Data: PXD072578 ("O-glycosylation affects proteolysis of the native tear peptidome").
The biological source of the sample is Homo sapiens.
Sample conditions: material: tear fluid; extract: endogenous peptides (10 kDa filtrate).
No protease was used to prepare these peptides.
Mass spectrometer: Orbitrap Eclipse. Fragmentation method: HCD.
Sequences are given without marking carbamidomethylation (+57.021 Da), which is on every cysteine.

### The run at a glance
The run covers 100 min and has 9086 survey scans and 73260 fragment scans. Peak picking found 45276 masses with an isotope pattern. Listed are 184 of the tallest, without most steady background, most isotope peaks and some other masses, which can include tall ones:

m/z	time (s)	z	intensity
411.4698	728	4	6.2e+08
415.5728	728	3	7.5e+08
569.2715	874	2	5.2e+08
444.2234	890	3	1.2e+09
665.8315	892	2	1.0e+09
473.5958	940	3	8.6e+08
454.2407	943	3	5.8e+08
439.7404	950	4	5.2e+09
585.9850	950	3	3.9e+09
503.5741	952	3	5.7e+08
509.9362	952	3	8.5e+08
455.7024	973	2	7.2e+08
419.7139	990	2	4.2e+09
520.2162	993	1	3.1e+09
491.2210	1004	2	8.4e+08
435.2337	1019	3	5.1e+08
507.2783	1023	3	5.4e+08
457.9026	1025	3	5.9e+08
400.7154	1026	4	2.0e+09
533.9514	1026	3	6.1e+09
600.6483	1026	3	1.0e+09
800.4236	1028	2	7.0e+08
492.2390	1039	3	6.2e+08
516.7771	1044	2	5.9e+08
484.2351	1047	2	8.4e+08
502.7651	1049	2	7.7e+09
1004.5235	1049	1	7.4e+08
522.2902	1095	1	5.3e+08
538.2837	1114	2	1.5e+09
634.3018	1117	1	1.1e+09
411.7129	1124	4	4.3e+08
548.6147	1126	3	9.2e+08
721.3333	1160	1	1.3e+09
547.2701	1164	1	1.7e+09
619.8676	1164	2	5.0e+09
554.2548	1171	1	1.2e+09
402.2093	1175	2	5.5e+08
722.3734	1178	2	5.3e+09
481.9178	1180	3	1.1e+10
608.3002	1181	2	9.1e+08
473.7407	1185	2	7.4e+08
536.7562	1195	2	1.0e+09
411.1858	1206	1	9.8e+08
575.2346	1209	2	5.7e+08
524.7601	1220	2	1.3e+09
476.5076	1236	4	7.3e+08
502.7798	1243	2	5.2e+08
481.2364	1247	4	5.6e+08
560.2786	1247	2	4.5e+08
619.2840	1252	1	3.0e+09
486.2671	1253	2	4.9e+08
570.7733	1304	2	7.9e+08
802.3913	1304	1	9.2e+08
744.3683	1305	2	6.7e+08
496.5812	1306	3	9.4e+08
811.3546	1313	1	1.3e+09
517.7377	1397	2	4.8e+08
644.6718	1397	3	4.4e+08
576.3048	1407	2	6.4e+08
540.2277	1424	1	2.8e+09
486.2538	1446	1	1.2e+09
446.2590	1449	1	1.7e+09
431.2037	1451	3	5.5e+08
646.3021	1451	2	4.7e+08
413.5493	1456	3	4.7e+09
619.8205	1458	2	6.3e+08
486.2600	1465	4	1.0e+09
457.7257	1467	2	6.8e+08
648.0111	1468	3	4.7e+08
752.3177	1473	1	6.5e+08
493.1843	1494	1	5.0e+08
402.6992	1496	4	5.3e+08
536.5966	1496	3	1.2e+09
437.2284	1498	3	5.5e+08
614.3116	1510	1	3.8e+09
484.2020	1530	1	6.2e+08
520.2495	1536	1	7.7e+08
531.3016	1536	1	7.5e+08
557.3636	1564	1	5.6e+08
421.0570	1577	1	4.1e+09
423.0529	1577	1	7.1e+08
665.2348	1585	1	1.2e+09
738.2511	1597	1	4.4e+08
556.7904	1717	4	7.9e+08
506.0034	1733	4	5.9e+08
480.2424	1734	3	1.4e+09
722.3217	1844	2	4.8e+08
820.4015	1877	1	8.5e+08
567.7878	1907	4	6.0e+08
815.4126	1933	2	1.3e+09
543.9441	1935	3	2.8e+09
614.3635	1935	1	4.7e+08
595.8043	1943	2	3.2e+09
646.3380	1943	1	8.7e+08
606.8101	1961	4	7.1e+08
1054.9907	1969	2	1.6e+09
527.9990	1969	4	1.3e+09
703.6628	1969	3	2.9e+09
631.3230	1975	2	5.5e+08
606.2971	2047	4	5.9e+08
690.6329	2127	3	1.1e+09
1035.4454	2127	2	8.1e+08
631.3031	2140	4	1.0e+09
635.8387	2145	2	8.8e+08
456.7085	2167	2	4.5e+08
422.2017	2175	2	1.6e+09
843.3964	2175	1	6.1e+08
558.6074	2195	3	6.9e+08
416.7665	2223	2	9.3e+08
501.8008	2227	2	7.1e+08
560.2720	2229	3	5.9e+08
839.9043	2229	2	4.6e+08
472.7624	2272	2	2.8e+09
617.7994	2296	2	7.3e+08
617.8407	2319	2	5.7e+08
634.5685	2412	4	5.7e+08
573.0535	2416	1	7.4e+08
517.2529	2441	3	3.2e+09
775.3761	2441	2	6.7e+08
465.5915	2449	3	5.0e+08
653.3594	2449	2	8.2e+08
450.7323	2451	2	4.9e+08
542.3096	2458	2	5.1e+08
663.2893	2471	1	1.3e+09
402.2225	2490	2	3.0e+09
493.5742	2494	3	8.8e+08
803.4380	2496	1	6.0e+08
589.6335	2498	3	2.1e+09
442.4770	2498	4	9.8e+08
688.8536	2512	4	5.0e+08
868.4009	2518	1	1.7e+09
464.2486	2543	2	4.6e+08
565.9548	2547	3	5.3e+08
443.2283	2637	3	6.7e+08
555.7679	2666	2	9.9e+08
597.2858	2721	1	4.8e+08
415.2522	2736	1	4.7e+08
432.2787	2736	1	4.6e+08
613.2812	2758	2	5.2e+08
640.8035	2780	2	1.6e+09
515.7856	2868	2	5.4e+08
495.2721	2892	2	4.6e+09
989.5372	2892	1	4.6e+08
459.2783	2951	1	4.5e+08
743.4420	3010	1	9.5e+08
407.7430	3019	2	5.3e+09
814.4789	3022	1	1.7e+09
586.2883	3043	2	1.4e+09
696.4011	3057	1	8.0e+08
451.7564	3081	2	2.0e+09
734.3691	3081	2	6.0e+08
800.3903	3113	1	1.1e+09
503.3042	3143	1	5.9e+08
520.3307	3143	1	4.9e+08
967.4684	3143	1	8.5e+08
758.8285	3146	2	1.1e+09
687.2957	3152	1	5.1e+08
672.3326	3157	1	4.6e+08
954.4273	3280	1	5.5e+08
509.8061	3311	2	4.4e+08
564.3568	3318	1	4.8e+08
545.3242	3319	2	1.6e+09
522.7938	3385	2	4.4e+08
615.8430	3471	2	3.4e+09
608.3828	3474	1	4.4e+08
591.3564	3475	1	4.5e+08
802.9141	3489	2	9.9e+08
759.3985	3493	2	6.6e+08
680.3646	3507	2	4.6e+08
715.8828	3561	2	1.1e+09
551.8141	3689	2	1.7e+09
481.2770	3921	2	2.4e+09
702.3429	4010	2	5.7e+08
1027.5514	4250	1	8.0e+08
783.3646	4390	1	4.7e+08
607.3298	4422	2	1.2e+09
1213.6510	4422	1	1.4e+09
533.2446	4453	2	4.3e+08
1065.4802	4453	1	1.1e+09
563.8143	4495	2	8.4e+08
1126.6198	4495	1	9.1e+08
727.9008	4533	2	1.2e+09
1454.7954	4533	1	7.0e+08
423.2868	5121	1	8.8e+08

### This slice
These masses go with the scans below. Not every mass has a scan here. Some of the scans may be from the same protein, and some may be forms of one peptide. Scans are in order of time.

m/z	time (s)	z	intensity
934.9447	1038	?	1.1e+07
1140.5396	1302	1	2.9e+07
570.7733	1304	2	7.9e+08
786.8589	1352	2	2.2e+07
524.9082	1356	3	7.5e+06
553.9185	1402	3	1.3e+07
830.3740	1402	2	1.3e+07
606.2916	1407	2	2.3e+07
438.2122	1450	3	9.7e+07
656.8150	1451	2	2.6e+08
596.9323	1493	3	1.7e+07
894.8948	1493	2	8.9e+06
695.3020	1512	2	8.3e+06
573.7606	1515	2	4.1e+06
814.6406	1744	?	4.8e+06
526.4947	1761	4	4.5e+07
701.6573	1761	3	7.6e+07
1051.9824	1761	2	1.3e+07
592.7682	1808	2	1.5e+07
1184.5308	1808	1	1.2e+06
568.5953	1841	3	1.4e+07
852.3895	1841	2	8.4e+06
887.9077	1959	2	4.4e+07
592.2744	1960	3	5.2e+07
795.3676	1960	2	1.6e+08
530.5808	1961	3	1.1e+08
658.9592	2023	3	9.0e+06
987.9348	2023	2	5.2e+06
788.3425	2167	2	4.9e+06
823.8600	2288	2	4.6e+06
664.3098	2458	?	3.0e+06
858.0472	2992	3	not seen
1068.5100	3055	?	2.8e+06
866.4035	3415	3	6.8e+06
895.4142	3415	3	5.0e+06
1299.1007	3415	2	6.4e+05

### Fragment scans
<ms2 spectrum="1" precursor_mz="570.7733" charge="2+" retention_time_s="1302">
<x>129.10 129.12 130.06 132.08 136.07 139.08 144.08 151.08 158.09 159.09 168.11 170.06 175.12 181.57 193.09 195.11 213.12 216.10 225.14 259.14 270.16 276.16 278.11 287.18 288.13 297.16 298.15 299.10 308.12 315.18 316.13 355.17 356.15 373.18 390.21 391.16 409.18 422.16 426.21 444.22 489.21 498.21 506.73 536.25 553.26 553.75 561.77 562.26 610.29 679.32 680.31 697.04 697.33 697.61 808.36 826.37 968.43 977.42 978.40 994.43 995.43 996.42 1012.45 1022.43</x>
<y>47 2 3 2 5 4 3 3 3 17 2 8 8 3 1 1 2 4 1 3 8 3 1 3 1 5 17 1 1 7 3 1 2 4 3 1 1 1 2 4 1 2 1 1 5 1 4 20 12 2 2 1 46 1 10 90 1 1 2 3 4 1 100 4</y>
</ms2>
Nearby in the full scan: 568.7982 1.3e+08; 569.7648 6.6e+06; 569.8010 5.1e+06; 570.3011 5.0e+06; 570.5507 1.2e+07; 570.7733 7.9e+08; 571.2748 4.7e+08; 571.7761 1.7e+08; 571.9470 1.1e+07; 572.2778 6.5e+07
Fragment matches: 175.12 [y1]; 276.16 [y2]; 390.21 [y3]; 553.26 [y4]; 610.29 [y5]; 697.33 [y6]; 826.37 [y7]; 1012.45 [y8]; 506.73 [y8++]; 315.18 [b2]; 444.22 [b3]; 158.09 [y1-NH3]; 259.14 [y2-NH3]; 373.18 [y3-NH3]; 536.25 [y4-NH3]; 679.32 [y6-H2O]; 680.31 [y6-NH3]; 808.36 [y7-H2O]; 994.43 [y8-H2O]; 995.43 [y8-NH3]; 498.21 [y8-NH3++]; 298.15 [b2-NH3]; 426.21 [b3-H2O]; 287.18 [a2]; 561.77 [precursor-H2O++]; 562.26 [precursor-NH3++]; 216.10 [internal NT]; 278.11 [internal YN]; 316.13 [internal WE]; 422.16 [internal SGYN]; 136.07 [immonium Y]; 159.09 [immonium W]
Assignment: KWESGYNTR
Confidence in the match: near certain
Source protein: Lysozyme C (LYZ, P61626)

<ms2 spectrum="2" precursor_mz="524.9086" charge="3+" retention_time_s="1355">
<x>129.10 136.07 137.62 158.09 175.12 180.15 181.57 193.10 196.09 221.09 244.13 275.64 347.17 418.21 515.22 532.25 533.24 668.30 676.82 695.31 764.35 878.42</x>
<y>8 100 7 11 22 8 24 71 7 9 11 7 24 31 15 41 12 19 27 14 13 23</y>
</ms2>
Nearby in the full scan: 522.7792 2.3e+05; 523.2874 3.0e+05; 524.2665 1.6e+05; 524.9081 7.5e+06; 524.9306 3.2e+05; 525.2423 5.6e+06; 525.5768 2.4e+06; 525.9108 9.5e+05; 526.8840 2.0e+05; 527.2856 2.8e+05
Fragment matches: 175.12 [y1]; 347.17 [y3]; 418.21 [y4]; 532.25 [y5]; 695.31 [y6]; 676.82 [y12++]; 221.09 [b2]; 764.35 [b7]; 878.42 [b8]; 158.09 [y1-NH3]; 515.22 [y5-NH3]; 668.30 [y12-NH3++]; 193.10 [a2]; 136.07 [immonium Y]
Assignment: GYNTRATNYNAGDR
Confidence in the match: near certain
Source protein: Lysozyme C (LYZ, P61626)

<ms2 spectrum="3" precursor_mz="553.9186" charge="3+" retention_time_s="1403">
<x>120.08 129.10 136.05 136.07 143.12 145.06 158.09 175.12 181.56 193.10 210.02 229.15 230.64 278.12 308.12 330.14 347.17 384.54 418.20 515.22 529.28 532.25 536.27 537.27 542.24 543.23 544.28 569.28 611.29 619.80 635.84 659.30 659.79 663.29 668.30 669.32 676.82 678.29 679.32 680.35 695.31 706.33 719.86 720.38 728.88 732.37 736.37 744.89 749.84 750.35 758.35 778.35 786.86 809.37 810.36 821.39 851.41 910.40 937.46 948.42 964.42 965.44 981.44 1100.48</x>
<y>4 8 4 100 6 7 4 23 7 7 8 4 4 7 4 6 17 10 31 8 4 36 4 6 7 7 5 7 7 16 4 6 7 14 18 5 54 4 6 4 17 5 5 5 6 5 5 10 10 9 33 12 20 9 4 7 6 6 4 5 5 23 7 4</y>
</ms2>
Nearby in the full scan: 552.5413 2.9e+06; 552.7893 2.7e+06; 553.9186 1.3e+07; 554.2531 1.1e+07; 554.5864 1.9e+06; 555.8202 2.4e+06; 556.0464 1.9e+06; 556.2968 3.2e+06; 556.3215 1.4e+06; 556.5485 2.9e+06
Relative to scan 2, the neutral mass is about 87.03 Da heavier. Shared peaks include that scan's y1, y3, y4, y5, y6 and y12++. Shifted by that mass: that scan's b2 to 308.12 (b3 here), b8 to 965.44 (b9 here).
Fragment matches: 175.12 [y1]; 347.17 [y3]; 418.20 [y4]; 532.25 [y5]; 695.31 [y6]; 809.37 [y7]; 910.40 [y8]; 981.44 [y9]; 569.28 [y10++]; 619.80 [y11++]; 676.82 [y12++]; 758.35 [y13++]; 786.86 [y14++]; 145.06 [b2]; 308.12 [b3]; 679.32 [b6]; 750.35 [b7]; 851.41 [b8]; 965.44 [b9]; 158.09 [y1-NH3]; 330.14 [y3-NH3]; 515.22 [y5-NH3]; 678.29 [y6-NH3]; 964.42 [y9-NH3]; 611.29 [y11-NH3++]; 668.30 [y12-NH3++]; 749.84 [y13-NH3++]; 778.35 [y14-NH3++]; 948.42 [b9-NH3]; 136.07 [immonium Y]
Assignment: SGYNTRATNYNAGDR
Confidence in the match: near certain
Source protein: Lysozyme C (LYZ, P61626)

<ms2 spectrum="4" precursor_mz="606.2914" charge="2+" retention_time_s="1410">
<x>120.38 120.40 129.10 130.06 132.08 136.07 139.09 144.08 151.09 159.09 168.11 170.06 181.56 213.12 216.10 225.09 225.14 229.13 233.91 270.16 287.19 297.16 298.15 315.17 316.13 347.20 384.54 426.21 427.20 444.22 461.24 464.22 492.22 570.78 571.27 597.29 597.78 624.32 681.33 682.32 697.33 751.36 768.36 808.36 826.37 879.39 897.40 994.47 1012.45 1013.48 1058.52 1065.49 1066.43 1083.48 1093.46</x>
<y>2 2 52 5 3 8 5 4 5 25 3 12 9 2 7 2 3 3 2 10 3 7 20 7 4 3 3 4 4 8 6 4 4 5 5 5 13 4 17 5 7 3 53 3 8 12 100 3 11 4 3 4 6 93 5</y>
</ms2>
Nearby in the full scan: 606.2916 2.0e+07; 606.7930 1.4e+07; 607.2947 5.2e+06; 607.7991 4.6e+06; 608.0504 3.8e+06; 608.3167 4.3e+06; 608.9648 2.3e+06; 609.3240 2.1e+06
Compared with scan 1, the neutral mass is about 71.04 Da heavier. The peaks in common include scan 1's b3. Moved by the same mass: scan 1's y2 to 347.20 (y3 here), y3 to 461.24 (y4 here), y5 to 681.33 (y6 here), y6 to 768.36 (y7 here), y7 to 897.40 (y8 here).
Fragment matches: 347.20 [y3]; 461.24 [y4]; 681.33 [y6]; 768.36 [y7]; 897.40 [y8]; 1083.48 [y9]; 444.22 [b3]; 229.13 [y2-NH3]; 879.39 [y8-H2O]; 298.15 [b2-NH3]; 426.21 [b3-H2O]; 427.20 [b3-NH3]; 287.19 [a2]; 597.29 [precursor-H2O++]; 597.78 [precursor-NH3++]; 216.10 [internal NT]; 316.13 [internal WE]; 136.07 [immonium Y]; 159.09 [immonium W]
Assignment: KWESGYNTRA
Confidence in the match: near certain
Source protein: Lysozyme C (LYZ, P61626)

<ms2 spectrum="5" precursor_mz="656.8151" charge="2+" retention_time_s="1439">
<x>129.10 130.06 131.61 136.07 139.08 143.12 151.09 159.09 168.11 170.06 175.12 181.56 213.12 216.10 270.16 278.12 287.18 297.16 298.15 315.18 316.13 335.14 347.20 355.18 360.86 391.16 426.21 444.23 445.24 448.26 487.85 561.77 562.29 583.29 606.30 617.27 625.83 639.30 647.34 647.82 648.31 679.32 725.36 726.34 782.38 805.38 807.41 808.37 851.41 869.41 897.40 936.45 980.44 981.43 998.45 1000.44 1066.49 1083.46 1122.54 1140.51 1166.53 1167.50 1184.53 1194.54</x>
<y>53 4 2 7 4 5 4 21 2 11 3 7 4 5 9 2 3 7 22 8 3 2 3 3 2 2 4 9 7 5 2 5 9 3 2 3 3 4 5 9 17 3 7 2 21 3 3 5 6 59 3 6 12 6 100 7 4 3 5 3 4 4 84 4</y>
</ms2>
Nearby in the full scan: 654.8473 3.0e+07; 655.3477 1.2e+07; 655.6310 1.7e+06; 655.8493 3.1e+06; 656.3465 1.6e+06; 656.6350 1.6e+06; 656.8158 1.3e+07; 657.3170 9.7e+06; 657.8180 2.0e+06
Against scan 4, this peptide measures about 101.05 Da heavier. The peaks in common include scan 4's b3. Shifted by that mass: scan 4's y3 to 448.26 (y4 here), y4 to 562.29 (y5 here), y6 to 782.38 (y7 here), y7 to 869.41 (y8 here), y8 to 998.45 (y9 here).
Fragment matches: 347.20 [y3]; 448.26 [y4]; 562.29 [y5]; 725.36 [y6]; 782.38 [y7]; 869.41 [y8]; 998.45 [y9]; 1184.53 [y10]; 315.18 [b2]; 444.23 [b3]; 1122.54 [b9]; 561.77 [b9++]; 851.41 [y8-H2O]; 980.44 [y9-H2O]; 981.43 [y9-NH3]; 1166.53 [y10-H2O]; 1167.50 [y10-NH3]; 298.15 [b2-NH3]; 426.21 [b3-H2O]; 287.18 [a2]; 647.82 [precursor-H2O++]; 648.31 [precursor-NH3++]; 316.13 [internal WE]; 335.14 [internal GYN]; 136.07 [immonium Y]; 159.09 [immonium W]
Assignment: KWESGYNTRAT
Confidence in the match: near certain
Source protein: Lysozyme C (LYZ, P61626)

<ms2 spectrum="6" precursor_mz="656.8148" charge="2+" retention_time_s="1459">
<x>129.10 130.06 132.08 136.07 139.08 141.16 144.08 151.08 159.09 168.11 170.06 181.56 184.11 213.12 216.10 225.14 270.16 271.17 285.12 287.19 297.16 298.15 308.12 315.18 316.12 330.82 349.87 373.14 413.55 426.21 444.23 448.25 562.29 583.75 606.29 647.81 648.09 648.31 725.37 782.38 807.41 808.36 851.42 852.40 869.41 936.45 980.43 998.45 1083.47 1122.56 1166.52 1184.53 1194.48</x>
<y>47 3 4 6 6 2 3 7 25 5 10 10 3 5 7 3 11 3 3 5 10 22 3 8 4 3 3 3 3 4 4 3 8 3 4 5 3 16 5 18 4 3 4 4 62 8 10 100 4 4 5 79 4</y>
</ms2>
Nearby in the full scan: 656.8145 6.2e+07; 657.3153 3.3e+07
The same precursor as scan 5 and at about the same time. Recurring here: scan 5's b3, y4, y5, y6, y7, y8, y9 and y10.
Fragment matches: 448.25 [y4]; 562.29 [y5]; 725.37 [y6]; 782.38 [y7]; 869.41 [y8]; 998.45 [y9]; 1184.53 [y10]; 315.18 [b2]; 444.23 [b3]; 852.40 [y8-NH3]; 980.43 [y9-H2O]; 1166.52 [y10-H2O]; 298.15 [b2-NH3]; 426.21 [b3-H2O]; 287.19 [a2]; 647.81 [precursor-H2O++]; 648.31 [precursor-NH3++]; 216.10 [internal NT]; 136.07 [immonium Y]; 159.09 [immonium W]
Assignment: KWESGYNTRAT
Confidence in the match: near certain
Source protein: Lysozyme C (LYZ, P61626)

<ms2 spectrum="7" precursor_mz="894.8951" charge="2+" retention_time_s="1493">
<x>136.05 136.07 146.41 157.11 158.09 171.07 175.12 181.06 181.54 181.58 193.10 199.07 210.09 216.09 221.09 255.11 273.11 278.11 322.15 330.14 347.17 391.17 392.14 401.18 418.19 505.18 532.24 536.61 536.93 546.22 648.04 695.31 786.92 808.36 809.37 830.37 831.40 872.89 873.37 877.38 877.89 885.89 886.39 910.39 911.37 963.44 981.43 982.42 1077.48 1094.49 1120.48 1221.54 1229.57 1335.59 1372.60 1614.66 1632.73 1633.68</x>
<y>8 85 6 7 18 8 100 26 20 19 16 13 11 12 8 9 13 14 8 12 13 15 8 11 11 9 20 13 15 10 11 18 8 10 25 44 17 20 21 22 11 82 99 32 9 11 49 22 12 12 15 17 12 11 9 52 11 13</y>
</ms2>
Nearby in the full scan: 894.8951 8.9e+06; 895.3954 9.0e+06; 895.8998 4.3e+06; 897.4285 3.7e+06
Relative to scan 3, the neutral mass is about 129.04 Da heavier. The peaks in common include scan 3's y1, y3, y5, y6, y8 and y9. Shifted by that mass: that scan's b6 to 808.36 (b7 here).
Fragment matches: 175.12 [y1]; 347.17 [y3]; 532.24 [y5]; 695.31 [y6]; 910.39 [y8]; 981.43 [y9]; 830.37 [y15++]; 808.36 [b7]; 1614.66 [b15]; 158.09 [y1-NH3]; 273.11 [y2-NH3]; 330.14 [y3-NH3]; 401.18 [y4-NH3]; 1221.54 [y11-NH3]; 1335.59 [y12-NH3]; 199.07 [b2-H2O]; 885.89 [precursor-H2O++]; 216.09 [internal NT]; 278.11 [internal YN]; 136.07 [immonium Y]; 886.39 [precursor-H2O++ 13C]
Assignment: ESGYNTRATNYNAGDR
Confidence in the match: very likely
Source protein: Lysozyme C (LYZ, P61626)

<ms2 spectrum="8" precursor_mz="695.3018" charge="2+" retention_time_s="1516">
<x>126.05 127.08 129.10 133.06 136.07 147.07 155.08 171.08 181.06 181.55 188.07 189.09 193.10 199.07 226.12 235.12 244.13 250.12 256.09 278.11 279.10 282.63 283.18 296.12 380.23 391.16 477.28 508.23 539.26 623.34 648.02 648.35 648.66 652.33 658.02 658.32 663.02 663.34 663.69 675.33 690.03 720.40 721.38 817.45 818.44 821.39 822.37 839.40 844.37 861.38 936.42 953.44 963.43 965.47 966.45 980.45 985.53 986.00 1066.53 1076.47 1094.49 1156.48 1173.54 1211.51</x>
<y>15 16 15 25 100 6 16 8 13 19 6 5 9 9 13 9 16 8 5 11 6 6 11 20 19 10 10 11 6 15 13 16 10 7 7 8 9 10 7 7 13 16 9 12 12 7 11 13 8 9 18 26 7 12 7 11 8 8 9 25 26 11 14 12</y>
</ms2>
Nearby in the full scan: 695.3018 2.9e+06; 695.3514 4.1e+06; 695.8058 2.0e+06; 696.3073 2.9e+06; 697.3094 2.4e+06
Fragment matches: 133.06 [y1]; 296.12 [y2]; 839.40 [y7]; 953.44 [y8]; 1173.54 [y10]; 980.45 [b9]; 1094.49 [b10]; 278.11 [y2-H2O]; 279.10 [y2-NH3]; 821.39 [y7-H2O]; 822.37 [y7-NH3]; 936.42 [y8-NH3]; 1156.48 [y10-NH3]; 199.07 [b2-H2O]; 256.09 [b3-H2O]; 861.38 [b8-H2O]; 963.43 [b9-NH3]; 1076.47 [b10-H2O]; 189.09 [a2]; 136.07 [immonium Y]
Assignment: ESGYNTRATNYN
Confidence in the match: near certain
Source protein: Lysozyme C (LYZ, P61626)

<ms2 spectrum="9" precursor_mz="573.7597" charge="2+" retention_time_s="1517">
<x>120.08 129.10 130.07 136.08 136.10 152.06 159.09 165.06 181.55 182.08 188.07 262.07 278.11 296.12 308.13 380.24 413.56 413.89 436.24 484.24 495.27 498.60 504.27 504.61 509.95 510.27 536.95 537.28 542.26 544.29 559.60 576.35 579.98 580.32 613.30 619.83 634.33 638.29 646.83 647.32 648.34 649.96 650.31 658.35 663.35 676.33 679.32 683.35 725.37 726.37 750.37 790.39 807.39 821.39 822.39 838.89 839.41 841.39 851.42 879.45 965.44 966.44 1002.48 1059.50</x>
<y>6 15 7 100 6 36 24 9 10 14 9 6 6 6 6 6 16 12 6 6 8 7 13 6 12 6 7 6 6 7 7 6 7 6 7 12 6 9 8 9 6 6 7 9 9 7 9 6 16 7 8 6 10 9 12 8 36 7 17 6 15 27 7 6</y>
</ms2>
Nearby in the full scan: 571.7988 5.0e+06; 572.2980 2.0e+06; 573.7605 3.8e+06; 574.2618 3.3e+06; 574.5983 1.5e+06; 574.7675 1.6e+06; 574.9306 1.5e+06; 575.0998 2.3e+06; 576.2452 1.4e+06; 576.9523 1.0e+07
Compared with scan 3, this peptide measures about 513.23 Da lighter. Recurring here: scan 3's b3, b6, b7, b8 and b9. Shifted by that mass: that scan's y6 to 182.08 (y1 here).
Fragment matches: 182.08 [y1]; 296.12 [y2]; 725.37 [y6]; 839.41 [y7]; 1002.48 [y8]; 1059.50 [y9]; 308.13 [b3]; 679.32 [b6]; 750.37 [b7]; 851.42 [b8]; 965.44 [b9]; 278.11 [y2-H2O]; 821.39 [y7-H2O]; 822.39 [y7-NH3]; 136.08 [immonium Y]
Assignment: SGYNTRATNY
Confidence in the match: near certain
Source protein: Lysozyme C (LYZ, P61626)

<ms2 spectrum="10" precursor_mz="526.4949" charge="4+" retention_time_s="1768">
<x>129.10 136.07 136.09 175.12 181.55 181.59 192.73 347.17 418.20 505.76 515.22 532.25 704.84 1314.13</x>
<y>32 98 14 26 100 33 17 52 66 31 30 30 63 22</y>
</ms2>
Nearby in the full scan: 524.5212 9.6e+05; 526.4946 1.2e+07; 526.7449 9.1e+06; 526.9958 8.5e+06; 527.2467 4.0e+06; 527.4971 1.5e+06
Compared with scan 7, this peptide measures about 314.17 Da heavier. Shared peaks include that scan's y1, y3 and y5.
Fragment matches: 175.12 [y1]; 347.17 [y3]; 418.20 [y4]; 532.25 [y5]; 704.84 [b12++]; 515.22 [y5-NH3]; 136.07 [immonium Y]
Assignment: KWESGYNTRATNYNAGDR
Confidence in the match: very likely
Source protein: Lysozyme C (LYZ, P61626)

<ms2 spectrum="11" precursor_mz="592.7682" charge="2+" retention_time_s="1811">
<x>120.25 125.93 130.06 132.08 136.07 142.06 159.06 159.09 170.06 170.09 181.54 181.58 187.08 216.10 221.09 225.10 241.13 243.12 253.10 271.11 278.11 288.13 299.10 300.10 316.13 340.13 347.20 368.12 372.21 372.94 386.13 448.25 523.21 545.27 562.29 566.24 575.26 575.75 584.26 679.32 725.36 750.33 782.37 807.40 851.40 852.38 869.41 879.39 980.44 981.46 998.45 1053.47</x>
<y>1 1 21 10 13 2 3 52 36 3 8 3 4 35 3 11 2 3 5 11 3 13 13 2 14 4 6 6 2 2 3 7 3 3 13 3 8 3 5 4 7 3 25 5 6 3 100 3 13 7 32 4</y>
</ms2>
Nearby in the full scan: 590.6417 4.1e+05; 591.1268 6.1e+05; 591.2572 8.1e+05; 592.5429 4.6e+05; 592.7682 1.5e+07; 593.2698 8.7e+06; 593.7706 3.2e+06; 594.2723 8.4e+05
Relative to scan 6, the neutral mass is about 128.09 Da lighter. The peaks in common include scan 6's y4, y5, y6, y7, y8 and y9. Shifted by that mass: that scan's b3 to 316.13 (b2 here).
Fragment matches: 347.20 [y3]; 448.25 [y4]; 562.29 [y5]; 725.36 [y6]; 782.37 [y7]; 869.41 [y8]; 998.45 [y9]; 316.13 [b2]; 545.27 [y5-NH3]; 851.40 [y8-H2O]; 852.38 [y8-NH3]; 980.44 [y9-H2O]; 288.13 [a2]; 584.26 [precursor-NH3++]; 221.09 [internal GY]; 278.11 [internal YN]; 136.07 [immonium Y]; 159.09 [immonium W]
Assignment: WESGYNTRAT
Confidence in the match: near certain
Source protein: Lysozyme C (LYZ, P61626)

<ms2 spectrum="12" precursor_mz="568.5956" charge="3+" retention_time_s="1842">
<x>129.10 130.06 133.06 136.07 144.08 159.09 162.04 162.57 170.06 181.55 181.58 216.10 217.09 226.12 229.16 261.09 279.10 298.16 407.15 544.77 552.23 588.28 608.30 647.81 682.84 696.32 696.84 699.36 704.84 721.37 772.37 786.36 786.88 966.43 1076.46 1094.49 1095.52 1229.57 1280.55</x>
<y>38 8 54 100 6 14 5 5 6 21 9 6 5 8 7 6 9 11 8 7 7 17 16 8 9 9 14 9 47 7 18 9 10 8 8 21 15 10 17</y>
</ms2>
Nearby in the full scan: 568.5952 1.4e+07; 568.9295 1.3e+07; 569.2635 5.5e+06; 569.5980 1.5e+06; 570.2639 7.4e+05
Fragment matches: 133.06 [y1]; 588.28 [b5]; 966.43 [b8]; 647.81 [b11++]; 704.84 [b12++]; 786.36 [b13++]; 279.10 [y2-NH3]; 298.16 [b2-NH3]; 696.32 [b12-NH3++]; 216.10 [internal NT]; 136.07 [immonium Y]; 159.09 [immonium W]
Assignment: KWESGYNTRATNYN
Confidence in the match: very likely
Source protein: Lysozyme C (LYZ, P61626)

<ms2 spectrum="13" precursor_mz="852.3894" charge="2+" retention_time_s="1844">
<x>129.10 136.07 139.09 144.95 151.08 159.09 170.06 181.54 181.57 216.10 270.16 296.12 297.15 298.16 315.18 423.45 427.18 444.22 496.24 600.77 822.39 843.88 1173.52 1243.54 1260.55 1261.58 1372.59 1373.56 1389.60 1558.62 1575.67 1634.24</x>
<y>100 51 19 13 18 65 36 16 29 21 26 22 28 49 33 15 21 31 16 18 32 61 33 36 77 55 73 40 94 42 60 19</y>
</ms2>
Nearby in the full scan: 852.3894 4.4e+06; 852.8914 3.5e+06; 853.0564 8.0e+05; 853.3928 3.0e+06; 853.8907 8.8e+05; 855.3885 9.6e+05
Against scan 5, this peptide measures about 391.15 Da heavier. Recurring here: that scan's b2 and b3. Shifted by that mass: that scan's y7 to 1173.52 (y10 here), y8 to 1260.55 (y11 here), y9 to 1389.60 (y12 here), y10 to 1575.67 (y13 here).
Fragment matches: 296.12 [y2]; 1173.52 [y10]; 1260.55 [y11]; 1389.60 [y12]; 1575.67 [y13]; 315.18 [b2]; 444.22 [b3]; 822.39 [y7-NH3]; 1243.54 [y11-NH3]; 1372.59 [y12-NH3]; 1558.62 [y13-NH3]; 298.16 [b2-NH3]; 843.88 [precursor-NH3++]; 216.10 [internal NT]; 136.07 [immonium Y]; 159.09 [immonium W]
Assignment: KWESGYNTRATNYN
Confidence in the match: very likely
Source protein: Lysozyme C (LYZ, P61626)

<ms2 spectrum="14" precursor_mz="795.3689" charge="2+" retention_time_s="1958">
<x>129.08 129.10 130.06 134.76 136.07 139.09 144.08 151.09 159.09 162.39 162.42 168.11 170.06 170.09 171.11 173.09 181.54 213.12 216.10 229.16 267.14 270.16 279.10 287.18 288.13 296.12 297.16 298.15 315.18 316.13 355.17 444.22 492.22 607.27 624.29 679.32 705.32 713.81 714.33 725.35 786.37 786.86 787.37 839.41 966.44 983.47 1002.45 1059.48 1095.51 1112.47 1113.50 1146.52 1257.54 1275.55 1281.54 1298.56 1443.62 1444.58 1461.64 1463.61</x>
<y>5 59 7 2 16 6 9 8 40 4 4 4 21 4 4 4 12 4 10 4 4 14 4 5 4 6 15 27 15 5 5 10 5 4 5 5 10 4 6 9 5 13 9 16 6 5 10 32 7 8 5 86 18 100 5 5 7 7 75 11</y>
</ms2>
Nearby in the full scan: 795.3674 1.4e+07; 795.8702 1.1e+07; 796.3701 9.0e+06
Against scan 13, this peptide measures about 114.04 Da lighter. The peaks in common include that scan's b2 and b3. Moved by the same mass: scan 13's y10 to 1059.48 (y9 here), y11 to 1146.52 (y10 here), y12 to 1275.55 (y11 here), y13 to 1461.64 (y12 here).
Fragment matches: 296.12 [y2]; 624.29 [y5]; 725.35 [y6]; 839.41 [y7]; 1002.45 [y8]; 1059.48 [y9]; 1146.52 [y10]; 1275.55 [y11]; 1461.64 [y12]; 315.18 [b2]; 444.22 [b3]; 966.44 [b8]; 279.10 [y2-NH3]; 607.27 [y5-NH3]; 1257.54 [y11-H2O]; 1443.62 [y12-H2O]; 1444.58 [y12-NH3]; 298.15 [b2-NH3]; 287.18 [a2]; 786.37 [precursor-H2O++]; 786.86 [precursor-NH3++]; 173.09 [internal AT]; 216.10 [internal NT]; 288.13 [internal WE-CO]; 316.13 [internal WE]; 136.07 [immonium Y]; 159.09 [immonium W]
Assignment: KWESGYNTRATNY
Confidence in the match: near certain
Source protein: Lysozyme C (LYZ, P61626)

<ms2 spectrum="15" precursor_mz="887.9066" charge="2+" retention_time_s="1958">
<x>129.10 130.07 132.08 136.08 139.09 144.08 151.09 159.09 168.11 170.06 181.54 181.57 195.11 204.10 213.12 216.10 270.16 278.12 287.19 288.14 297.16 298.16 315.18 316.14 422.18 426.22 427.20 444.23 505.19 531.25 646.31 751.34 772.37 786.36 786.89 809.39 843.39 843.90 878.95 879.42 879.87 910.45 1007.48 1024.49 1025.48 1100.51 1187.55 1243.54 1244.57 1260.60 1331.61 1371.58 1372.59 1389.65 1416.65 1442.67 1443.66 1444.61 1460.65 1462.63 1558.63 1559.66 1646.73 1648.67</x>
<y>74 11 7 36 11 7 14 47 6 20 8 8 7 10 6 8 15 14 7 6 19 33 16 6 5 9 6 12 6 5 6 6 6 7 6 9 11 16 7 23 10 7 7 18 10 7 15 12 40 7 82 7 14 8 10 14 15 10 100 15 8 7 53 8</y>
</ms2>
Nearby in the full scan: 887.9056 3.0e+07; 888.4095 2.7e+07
Against scan 13, this peptide measures about 71.03 Da heavier. Shared peaks include scan 13's b2. Shifted by that mass: that scan's y10 to 1244.57 (y11 here), y11 to 1331.61 (y12 here), y12 to 1460.65 (y13 here), y13 to 1646.73 (y14 here).
Fragment matches: 204.10 [y2]; 809.39 [y7]; 910.45 [y8]; 1024.49 [y9]; 1187.55 [y10]; 1244.57 [y11]; 1331.61 [y12]; 1460.65 [y13]; 1646.73 [y14]; 315.18 [b2]; 444.23 [b3]; 531.25 [b4]; 751.34 [b6]; 786.36 [b13++]; 843.39 [b14++]; 298.16 [b2-NH3]; 426.22 [b3-H2O]; 427.20 [b3-NH3]; 287.19 [a2]; 879.42 [precursor-NH3++]; 216.10 [internal NT]; 278.12 [internal YN]; 136.08 [immonium Y]; 159.09 [immonium W]; 843.90 [b14++ 13C]
Assignment: KWESGYNTRATNYNA
Confidence in the match: near certain
Source protein: Lysozyme C (LYZ, P61626)

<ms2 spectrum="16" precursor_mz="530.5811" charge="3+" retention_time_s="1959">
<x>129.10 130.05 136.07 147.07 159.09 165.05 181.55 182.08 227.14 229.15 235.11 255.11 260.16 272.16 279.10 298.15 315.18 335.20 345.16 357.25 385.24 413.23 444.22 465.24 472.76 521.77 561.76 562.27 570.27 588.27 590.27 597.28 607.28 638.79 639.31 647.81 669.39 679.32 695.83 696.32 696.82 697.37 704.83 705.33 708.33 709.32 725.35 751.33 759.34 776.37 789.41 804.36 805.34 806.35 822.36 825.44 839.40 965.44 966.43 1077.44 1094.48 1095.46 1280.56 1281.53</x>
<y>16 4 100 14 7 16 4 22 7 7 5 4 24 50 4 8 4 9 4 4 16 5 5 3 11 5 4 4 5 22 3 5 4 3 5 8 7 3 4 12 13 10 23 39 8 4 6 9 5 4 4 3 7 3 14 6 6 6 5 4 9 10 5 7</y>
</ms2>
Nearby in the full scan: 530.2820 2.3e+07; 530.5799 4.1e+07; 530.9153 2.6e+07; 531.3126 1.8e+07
Same neutral mass as scan 14, at another charge and at about the same time. The peaks in common include that scan's b2, b3, b8, y6 and y7.
Fragment matches: 182.08 [y1]; 725.35 [y6]; 839.40 [y7]; 315.18 [b2]; 444.22 [b3]; 588.27 [b5]; 751.33 [b6]; 966.43 [b8]; 561.76 [b9++]; 597.28 [b10++]; 647.81 [b11++]; 704.83 [b12++]; 279.10 [y2-NH3]; 607.28 [y5-NH3]; 708.33 [y6-NH3]; 822.36 [y7-NH3]; 298.15 [b2-NH3]; 570.27 [b5-H2O]; 638.79 [b11-H2O++]; 695.83 [b12-H2O++]; 696.32 [b12-NH3++]; 136.07 [immonium Y]; 159.09 [immonium W]; 696.82 [b12-NH3++ 13C]; 705.33 [b12++ 13C]
Assignment: KWESGYNTRATNY
Confidence in the match: near certain
Source protein: Lysozyme C (LYZ, P61626)

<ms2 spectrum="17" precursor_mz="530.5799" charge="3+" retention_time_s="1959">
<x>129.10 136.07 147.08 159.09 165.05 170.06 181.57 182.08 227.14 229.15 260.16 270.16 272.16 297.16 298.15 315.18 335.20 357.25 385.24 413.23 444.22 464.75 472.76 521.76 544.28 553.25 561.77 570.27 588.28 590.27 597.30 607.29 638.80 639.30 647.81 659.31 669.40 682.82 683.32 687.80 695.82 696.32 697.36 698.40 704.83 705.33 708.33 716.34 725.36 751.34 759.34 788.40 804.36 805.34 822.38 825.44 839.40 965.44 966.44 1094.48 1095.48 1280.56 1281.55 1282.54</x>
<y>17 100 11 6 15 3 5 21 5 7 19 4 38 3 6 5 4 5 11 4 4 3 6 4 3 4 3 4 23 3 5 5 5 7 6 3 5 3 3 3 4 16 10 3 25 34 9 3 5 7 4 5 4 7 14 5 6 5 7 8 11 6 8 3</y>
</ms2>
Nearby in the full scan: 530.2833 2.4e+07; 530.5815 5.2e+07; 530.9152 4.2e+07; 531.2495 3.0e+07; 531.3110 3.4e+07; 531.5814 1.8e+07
The same precursor as scan 16 and at about the same time. The peaks in common include that scan's b8, b9++, b10++, b11++, b12++, y1, y6 and y7.
Fragment matches: 182.08 [y1]; 725.36 [y6]; 839.40 [y7]; 315.18 [b2]; 444.22 [b3]; 588.28 [b5]; 751.34 [b6]; 966.44 [b8]; 561.77 [b9++]; 597.30 [b10++]; 647.81 [b11++]; 704.83 [b12++]; 607.29 [y5-NH3]; 708.33 [y6-NH3]; 822.38 [y7-NH3]; 298.15 [b2-NH3]; 570.27 [b5-H2O]; 553.25 [b9-NH3++]; 638.80 [b11-H2O++]; 639.30 [b11-NH3++]; 695.82 [b12-H2O++]; 696.32 [b12-NH3++]; 136.07 [immonium Y]; 159.09 [immonium W]; 705.33 [b12++ 13C]
Assignment: KWESGYNTRATNY
Confidence in the match: near certain
Source protein: Lysozyme C (LYZ, P61626)

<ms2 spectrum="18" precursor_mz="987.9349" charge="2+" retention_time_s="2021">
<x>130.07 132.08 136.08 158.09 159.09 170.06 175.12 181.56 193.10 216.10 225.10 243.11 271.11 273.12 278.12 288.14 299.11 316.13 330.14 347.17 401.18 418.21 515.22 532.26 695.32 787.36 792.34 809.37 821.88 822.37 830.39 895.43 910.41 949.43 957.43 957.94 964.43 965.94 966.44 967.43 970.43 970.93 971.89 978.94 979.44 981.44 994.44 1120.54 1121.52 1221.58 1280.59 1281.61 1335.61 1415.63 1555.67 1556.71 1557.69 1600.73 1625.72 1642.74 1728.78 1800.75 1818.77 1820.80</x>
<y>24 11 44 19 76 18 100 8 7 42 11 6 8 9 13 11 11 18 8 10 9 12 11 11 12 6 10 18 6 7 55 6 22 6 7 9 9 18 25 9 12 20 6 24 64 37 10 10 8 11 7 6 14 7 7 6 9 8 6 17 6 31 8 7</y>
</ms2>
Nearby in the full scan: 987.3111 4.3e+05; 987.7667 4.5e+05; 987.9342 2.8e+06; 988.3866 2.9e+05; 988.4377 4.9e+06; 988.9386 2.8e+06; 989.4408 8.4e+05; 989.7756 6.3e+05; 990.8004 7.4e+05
Compared with scan 10, this peptide measures about 128.10 Da lighter. The peaks in common include scan 10's y1, y3, y4 and y5.
Fragment matches: 175.12 [y1]; 347.17 [y3]; 418.21 [y4]; 532.26 [y5]; 695.32 [y6]; 809.37 [y7]; 910.41 [y8]; 981.44 [y9]; 830.39 [y15++]; 316.13 [b2]; 994.44 [b8]; 1280.59 [b11]; 1557.69 [b13]; 1800.75 [b16]; 158.09 [y1-NH3]; 273.12 [y2-NH3]; 330.14 [y3-NH3]; 401.18 [y4-NH3]; 515.22 [y5-NH3]; 792.34 [y7-NH3]; 964.43 [y9-NH3]; 1120.54 [y10-NH3]; 1221.58 [y11-NH3]; 1335.61 [y12-NH3]; 1555.67 [y14-NH3]; 1642.74 [y15-NH3]; 821.88 [y15-NH3++]; 288.14 [a2]; 978.94 [precursor-H2O++]; 979.44 [precursor-NH3++]; 278.12 [internal YN]; 136.08 [immonium Y]; 159.09 [immonium W]
Assignment: WESGYNTRATNYNAGDR
Confidence in the match: near certain
Source protein: Lysozyme C (LYZ, P61626)

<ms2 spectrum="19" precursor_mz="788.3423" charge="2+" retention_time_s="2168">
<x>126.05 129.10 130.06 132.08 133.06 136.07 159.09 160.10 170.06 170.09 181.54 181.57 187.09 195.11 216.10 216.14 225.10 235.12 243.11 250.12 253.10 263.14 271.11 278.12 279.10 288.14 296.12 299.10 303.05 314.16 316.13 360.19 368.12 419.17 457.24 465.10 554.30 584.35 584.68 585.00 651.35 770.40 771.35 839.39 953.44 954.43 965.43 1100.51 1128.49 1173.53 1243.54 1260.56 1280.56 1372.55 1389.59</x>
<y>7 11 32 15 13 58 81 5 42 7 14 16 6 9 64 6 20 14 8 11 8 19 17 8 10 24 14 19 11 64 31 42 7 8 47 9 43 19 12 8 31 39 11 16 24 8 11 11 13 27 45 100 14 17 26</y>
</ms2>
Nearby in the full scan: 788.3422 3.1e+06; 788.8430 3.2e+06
Against scan 13, this peptide measures about 128.09 Da lighter. Shared peaks include scan 13's y2, y10, y11 and y12. Shifted by that mass: that scan's b3 to 316.13 (b2 here).
Fragment matches: 133.06 [y1]; 296.12 [y2]; 839.39 [y7]; 953.44 [y8]; 1173.53 [y10]; 1260.56 [y11]; 1389.59 [y12]; 316.13 [b2]; 1280.56 [b11]; 278.12 [y2-H2O]; 279.10 [y2-NH3]; 1243.54 [y11-NH3]; 1372.55 [y12-NH3]; 288.14 [a2]; 136.07 [immonium Y]; 159.09 [immonium W]
Assignment: WESGYNTRATNYN
Confidence in the match: near certain
Source protein: Lysozyme C (LYZ, P61626)

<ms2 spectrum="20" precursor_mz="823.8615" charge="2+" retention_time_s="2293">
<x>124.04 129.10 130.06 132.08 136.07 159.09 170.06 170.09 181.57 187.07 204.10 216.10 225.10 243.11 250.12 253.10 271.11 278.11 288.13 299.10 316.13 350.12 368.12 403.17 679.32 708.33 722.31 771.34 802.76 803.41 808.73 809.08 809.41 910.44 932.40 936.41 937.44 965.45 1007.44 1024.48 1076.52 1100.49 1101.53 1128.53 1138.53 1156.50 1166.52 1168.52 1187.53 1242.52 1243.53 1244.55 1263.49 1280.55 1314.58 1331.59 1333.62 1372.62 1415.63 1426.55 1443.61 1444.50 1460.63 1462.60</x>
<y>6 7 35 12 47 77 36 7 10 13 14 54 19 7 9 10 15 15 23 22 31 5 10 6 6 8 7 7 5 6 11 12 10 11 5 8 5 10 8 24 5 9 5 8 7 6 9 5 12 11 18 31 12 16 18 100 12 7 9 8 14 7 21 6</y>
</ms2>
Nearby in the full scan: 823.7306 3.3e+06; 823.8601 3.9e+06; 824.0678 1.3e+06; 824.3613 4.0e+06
Relative to scan 19, this peptide measures about 71.04 Da heavier. Recurring here: scan 19's b2 and b11. Moved by the same mass: scan 19's y1 to 204.10 (y2 here), y7 to 910.44 (y8 here), y8 to 1024.48 (y9 here), y10 to 1244.55 (y11 here), y11 to 1331.59 (y12 here).
Fragment matches: 204.10 [y2]; 809.41 [y7]; 910.44 [y8]; 1024.48 [y9]; 1187.53 [y10]; 1244.55 [y11]; 1331.59 [y12]; 1460.63 [y13]; 316.13 [b2]; 403.17 [b3]; 1166.52 [b10]; 1280.55 [b11]; 1443.61 [b12]; 722.31 [b12++]; 187.07 [y2-NH3]; 1007.44 [y9-NH3]; 1314.58 [y12-NH3]; 288.13 [a2]; 1415.63 [a12]; 250.12 [internal YN-CO]; 278.11 [internal YN]; 136.07 [immonium Y]; 159.09 [immonium W]
Assignment: WESGYNTRATNYNA
Confidence in the match: near certain
Source protein: Lysozyme C (LYZ, P61626)

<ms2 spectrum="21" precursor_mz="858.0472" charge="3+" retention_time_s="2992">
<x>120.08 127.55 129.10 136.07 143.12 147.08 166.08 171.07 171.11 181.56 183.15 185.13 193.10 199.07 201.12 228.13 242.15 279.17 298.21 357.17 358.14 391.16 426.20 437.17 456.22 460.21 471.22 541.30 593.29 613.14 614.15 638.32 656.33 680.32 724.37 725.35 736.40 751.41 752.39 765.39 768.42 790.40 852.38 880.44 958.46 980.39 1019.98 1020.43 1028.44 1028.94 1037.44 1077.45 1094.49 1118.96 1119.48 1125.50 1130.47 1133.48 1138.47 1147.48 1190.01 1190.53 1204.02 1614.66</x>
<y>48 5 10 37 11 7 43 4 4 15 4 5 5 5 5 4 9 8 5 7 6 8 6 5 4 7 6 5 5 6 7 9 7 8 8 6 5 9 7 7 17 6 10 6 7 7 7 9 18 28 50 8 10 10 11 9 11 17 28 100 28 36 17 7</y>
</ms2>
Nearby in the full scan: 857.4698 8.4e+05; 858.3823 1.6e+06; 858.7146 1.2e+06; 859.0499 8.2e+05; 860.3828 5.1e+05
Fragment matches: 166.08 [y1]; 279.17 [y2]; 958.46 [y8]; 437.17 [b4]; 1094.49 [b10]; 1614.66 [b15]; 1037.44 [b19++]; 1118.96 [b20++]; 1147.48 [b21++]; 1204.02 [b22++]; 471.22 [y8-NH3++]; 199.07 [b2-H2O]; 1077.45 [b10-NH3]; 1028.44 [b19-H2O++]; 1028.94 [b19-NH3++]; 1138.47 [b21-H2O++]; 852.38 [precursor-NH3+++]; 460.21 [internal DRST]; 120.08 [immonium F]; 136.07 [immonium Y]
Assignment: ESGYNTRATNYNAGDRSTDYGIF
Confidence in the match: very likely
Source protein: Lysozyme C (LYZ, P61626)

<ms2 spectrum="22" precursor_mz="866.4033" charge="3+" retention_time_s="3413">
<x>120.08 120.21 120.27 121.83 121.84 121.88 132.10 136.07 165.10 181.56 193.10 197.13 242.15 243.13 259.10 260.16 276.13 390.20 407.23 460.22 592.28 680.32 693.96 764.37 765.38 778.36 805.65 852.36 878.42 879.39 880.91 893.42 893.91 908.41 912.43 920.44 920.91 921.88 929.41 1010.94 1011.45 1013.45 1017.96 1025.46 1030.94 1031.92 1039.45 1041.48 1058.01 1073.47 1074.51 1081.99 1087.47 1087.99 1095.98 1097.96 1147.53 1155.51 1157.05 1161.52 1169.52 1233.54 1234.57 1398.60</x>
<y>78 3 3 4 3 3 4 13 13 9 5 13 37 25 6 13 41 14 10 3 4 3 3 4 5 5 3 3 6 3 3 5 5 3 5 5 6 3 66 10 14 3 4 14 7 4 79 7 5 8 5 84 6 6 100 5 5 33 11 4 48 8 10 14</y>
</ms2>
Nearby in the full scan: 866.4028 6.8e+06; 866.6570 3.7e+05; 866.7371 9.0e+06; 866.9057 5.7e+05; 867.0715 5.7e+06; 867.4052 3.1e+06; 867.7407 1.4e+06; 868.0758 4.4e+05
Fragment matches: 132.10 [y1]; 260.16 [y2]; 407.23 [y3]; 592.28 [b5]; 764.37 [b7]; 878.42 [b8]; 1041.48 [b9]; 1155.51 [b10]; 1398.60 [b13]; 929.41 [b17++]; 1010.94 [b18++]; 1039.45 [b19++]; 1095.98 [b20++]; 1169.52 [b21++]; 1233.54 [b22++]; 242.15 [y2-H2O]; 243.13 [y2-NH3]; 390.20 [y3-NH3]; 908.41 [y16-H2O++]; 920.91 [b17-NH3++]; 1030.94 [b19-NH3++]; 1087.47 [b20-NH3++]; 193.10 [a2]; 276.13 [internal FQ]; 460.22 [internal DRST]; 120.08 [immonium F]; 136.07 [immonium Y]; 1011.45 [b18++ 13C]
Assignment: GYNTRATNYNAGDRSTDYGIFQI
Confidence in the match: near certain
Source protein: Lysozyme C (LYZ, P61626)

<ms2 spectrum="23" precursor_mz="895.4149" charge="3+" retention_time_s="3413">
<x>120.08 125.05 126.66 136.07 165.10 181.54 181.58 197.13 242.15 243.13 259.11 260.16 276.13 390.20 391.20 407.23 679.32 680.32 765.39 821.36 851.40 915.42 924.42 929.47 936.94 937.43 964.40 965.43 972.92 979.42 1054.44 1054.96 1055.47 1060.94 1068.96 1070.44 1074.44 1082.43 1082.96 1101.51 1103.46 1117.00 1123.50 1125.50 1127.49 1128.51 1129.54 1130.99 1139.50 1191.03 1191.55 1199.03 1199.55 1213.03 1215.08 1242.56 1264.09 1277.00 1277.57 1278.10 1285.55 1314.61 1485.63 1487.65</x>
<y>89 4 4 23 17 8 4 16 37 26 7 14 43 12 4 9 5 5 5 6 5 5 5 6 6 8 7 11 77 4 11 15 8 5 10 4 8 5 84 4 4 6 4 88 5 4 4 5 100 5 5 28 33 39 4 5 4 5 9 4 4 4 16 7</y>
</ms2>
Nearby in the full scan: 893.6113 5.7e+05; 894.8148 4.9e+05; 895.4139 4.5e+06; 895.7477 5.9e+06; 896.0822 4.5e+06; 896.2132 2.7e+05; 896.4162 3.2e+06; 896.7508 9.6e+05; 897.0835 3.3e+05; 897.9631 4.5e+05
Against scan 22, this peptide measures about 87.03 Da heavier. Recurring here: scan 22's y2 and y3. Shifted by that mass: that scan's b5 to 679.32 (b6 here), b7 to 851.40 (b8 here), b9 to 1128.51 (b10 here), b10 to 1242.56 (b11 here), b13 to 1485.63 (b14 here).
Fragment matches: 260.16 [y2]; 407.23 [y3]; 1314.61 [y11]; 679.32 [b6]; 851.40 [b8]; 965.43 [b9]; 1128.51 [b10]; 1242.56 [b11]; 1485.63 [b14]; 821.36 [b15++]; 915.42 [b17++]; 972.92 [b18++]; 1054.44 [b19++]; 1082.96 [b20++]; 1139.50 [b21++]; 1213.03 [b22++]; 242.15 [y2-H2O]; 243.13 [y2-NH3]; 390.20 [y3-NH3]; 964.40 [b18-NH3++]; 1074.44 [b20-NH3++]; 1130.99 [b21-NH3++]; 276.13 [internal FQ]; 120.08 [immonium F]; 136.07 [immonium Y]
Assignment: SGYNTRATNYNAGDRSTDYGIFQI
Confidence in the match: near certain
Source protein: Lysozyme C (LYZ, P61626)

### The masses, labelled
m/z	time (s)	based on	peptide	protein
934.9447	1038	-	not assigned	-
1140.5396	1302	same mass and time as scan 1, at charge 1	KWESGYNTR	LYZ
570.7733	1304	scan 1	KWESGYNTR	LYZ
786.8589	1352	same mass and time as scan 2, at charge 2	GYNTRATNYNAGDR	LYZ
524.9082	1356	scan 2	GYNTRATNYNAGDR	LYZ
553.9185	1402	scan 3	SGYNTRATNYNAGDR	LYZ
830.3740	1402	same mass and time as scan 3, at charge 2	SGYNTRATNYNAGDR	LYZ
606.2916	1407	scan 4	KWESGYNTRA	LYZ
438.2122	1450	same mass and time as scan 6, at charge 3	KWESGYNTRAT	LYZ
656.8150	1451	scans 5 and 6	KWESGYNTRAT	LYZ
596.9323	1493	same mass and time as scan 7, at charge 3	ESGYNTRATNYNAGDR	LYZ
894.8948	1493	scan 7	ESGYNTRATNYNAGDR	LYZ
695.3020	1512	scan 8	ESGYNTRATNYN	LYZ
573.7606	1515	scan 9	SGYNTRATNY	LYZ
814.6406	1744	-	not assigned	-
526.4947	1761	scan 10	KWESGYNTRATNYNAGDR	LYZ
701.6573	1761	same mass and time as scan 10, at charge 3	KWESGYNTRATNYNAGDR	LYZ
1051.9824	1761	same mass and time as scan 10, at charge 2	KWESGYNTRATNYNAGDR	LYZ
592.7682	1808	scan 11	WESGYNTRAT	LYZ
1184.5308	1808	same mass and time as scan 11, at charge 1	WESGYNTRAT	LYZ
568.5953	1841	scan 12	KWESGYNTRATNYN	LYZ
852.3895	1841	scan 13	KWESGYNTRATNYN	LYZ
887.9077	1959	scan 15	KWESGYNTRATNYNA	LYZ
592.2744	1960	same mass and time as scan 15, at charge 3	KWESGYNTRATNYNA	LYZ
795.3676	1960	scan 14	KWESGYNTRATNY	LYZ
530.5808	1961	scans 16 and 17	KWESGYNTRATNY	LYZ
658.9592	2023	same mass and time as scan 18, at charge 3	WESGYNTRATNYNAGDR	LYZ
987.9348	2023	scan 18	WESGYNTRATNYNAGDR	LYZ
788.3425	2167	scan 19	WESGYNTRATNYN	LYZ
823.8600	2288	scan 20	WESGYNTRATNYNA	LYZ
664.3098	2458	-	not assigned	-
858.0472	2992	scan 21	ESGYNTRATNYNAGDRSTDYGIF	LYZ
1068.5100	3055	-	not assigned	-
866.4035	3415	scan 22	GYNTRATNYNAGDRSTDYGIFQI	LYZ
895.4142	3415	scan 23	SGYNTRATNYNAGDRSTDYGIFQI	LYZ
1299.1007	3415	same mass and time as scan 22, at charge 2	GYNTRATNYNAGDRSTDYGIFQI	LYZ

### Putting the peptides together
- Scans 1, 2, 3, 4, 5, 6, 7, 8, 9, 10, 11, 12, 13, 14, 15, 16, 17, 18, 19, 20, 21, 22 and 23: 19 peptides of Lysozyme C (LYZ, P61626). These scans cover residues 51-77 of its 148 residues.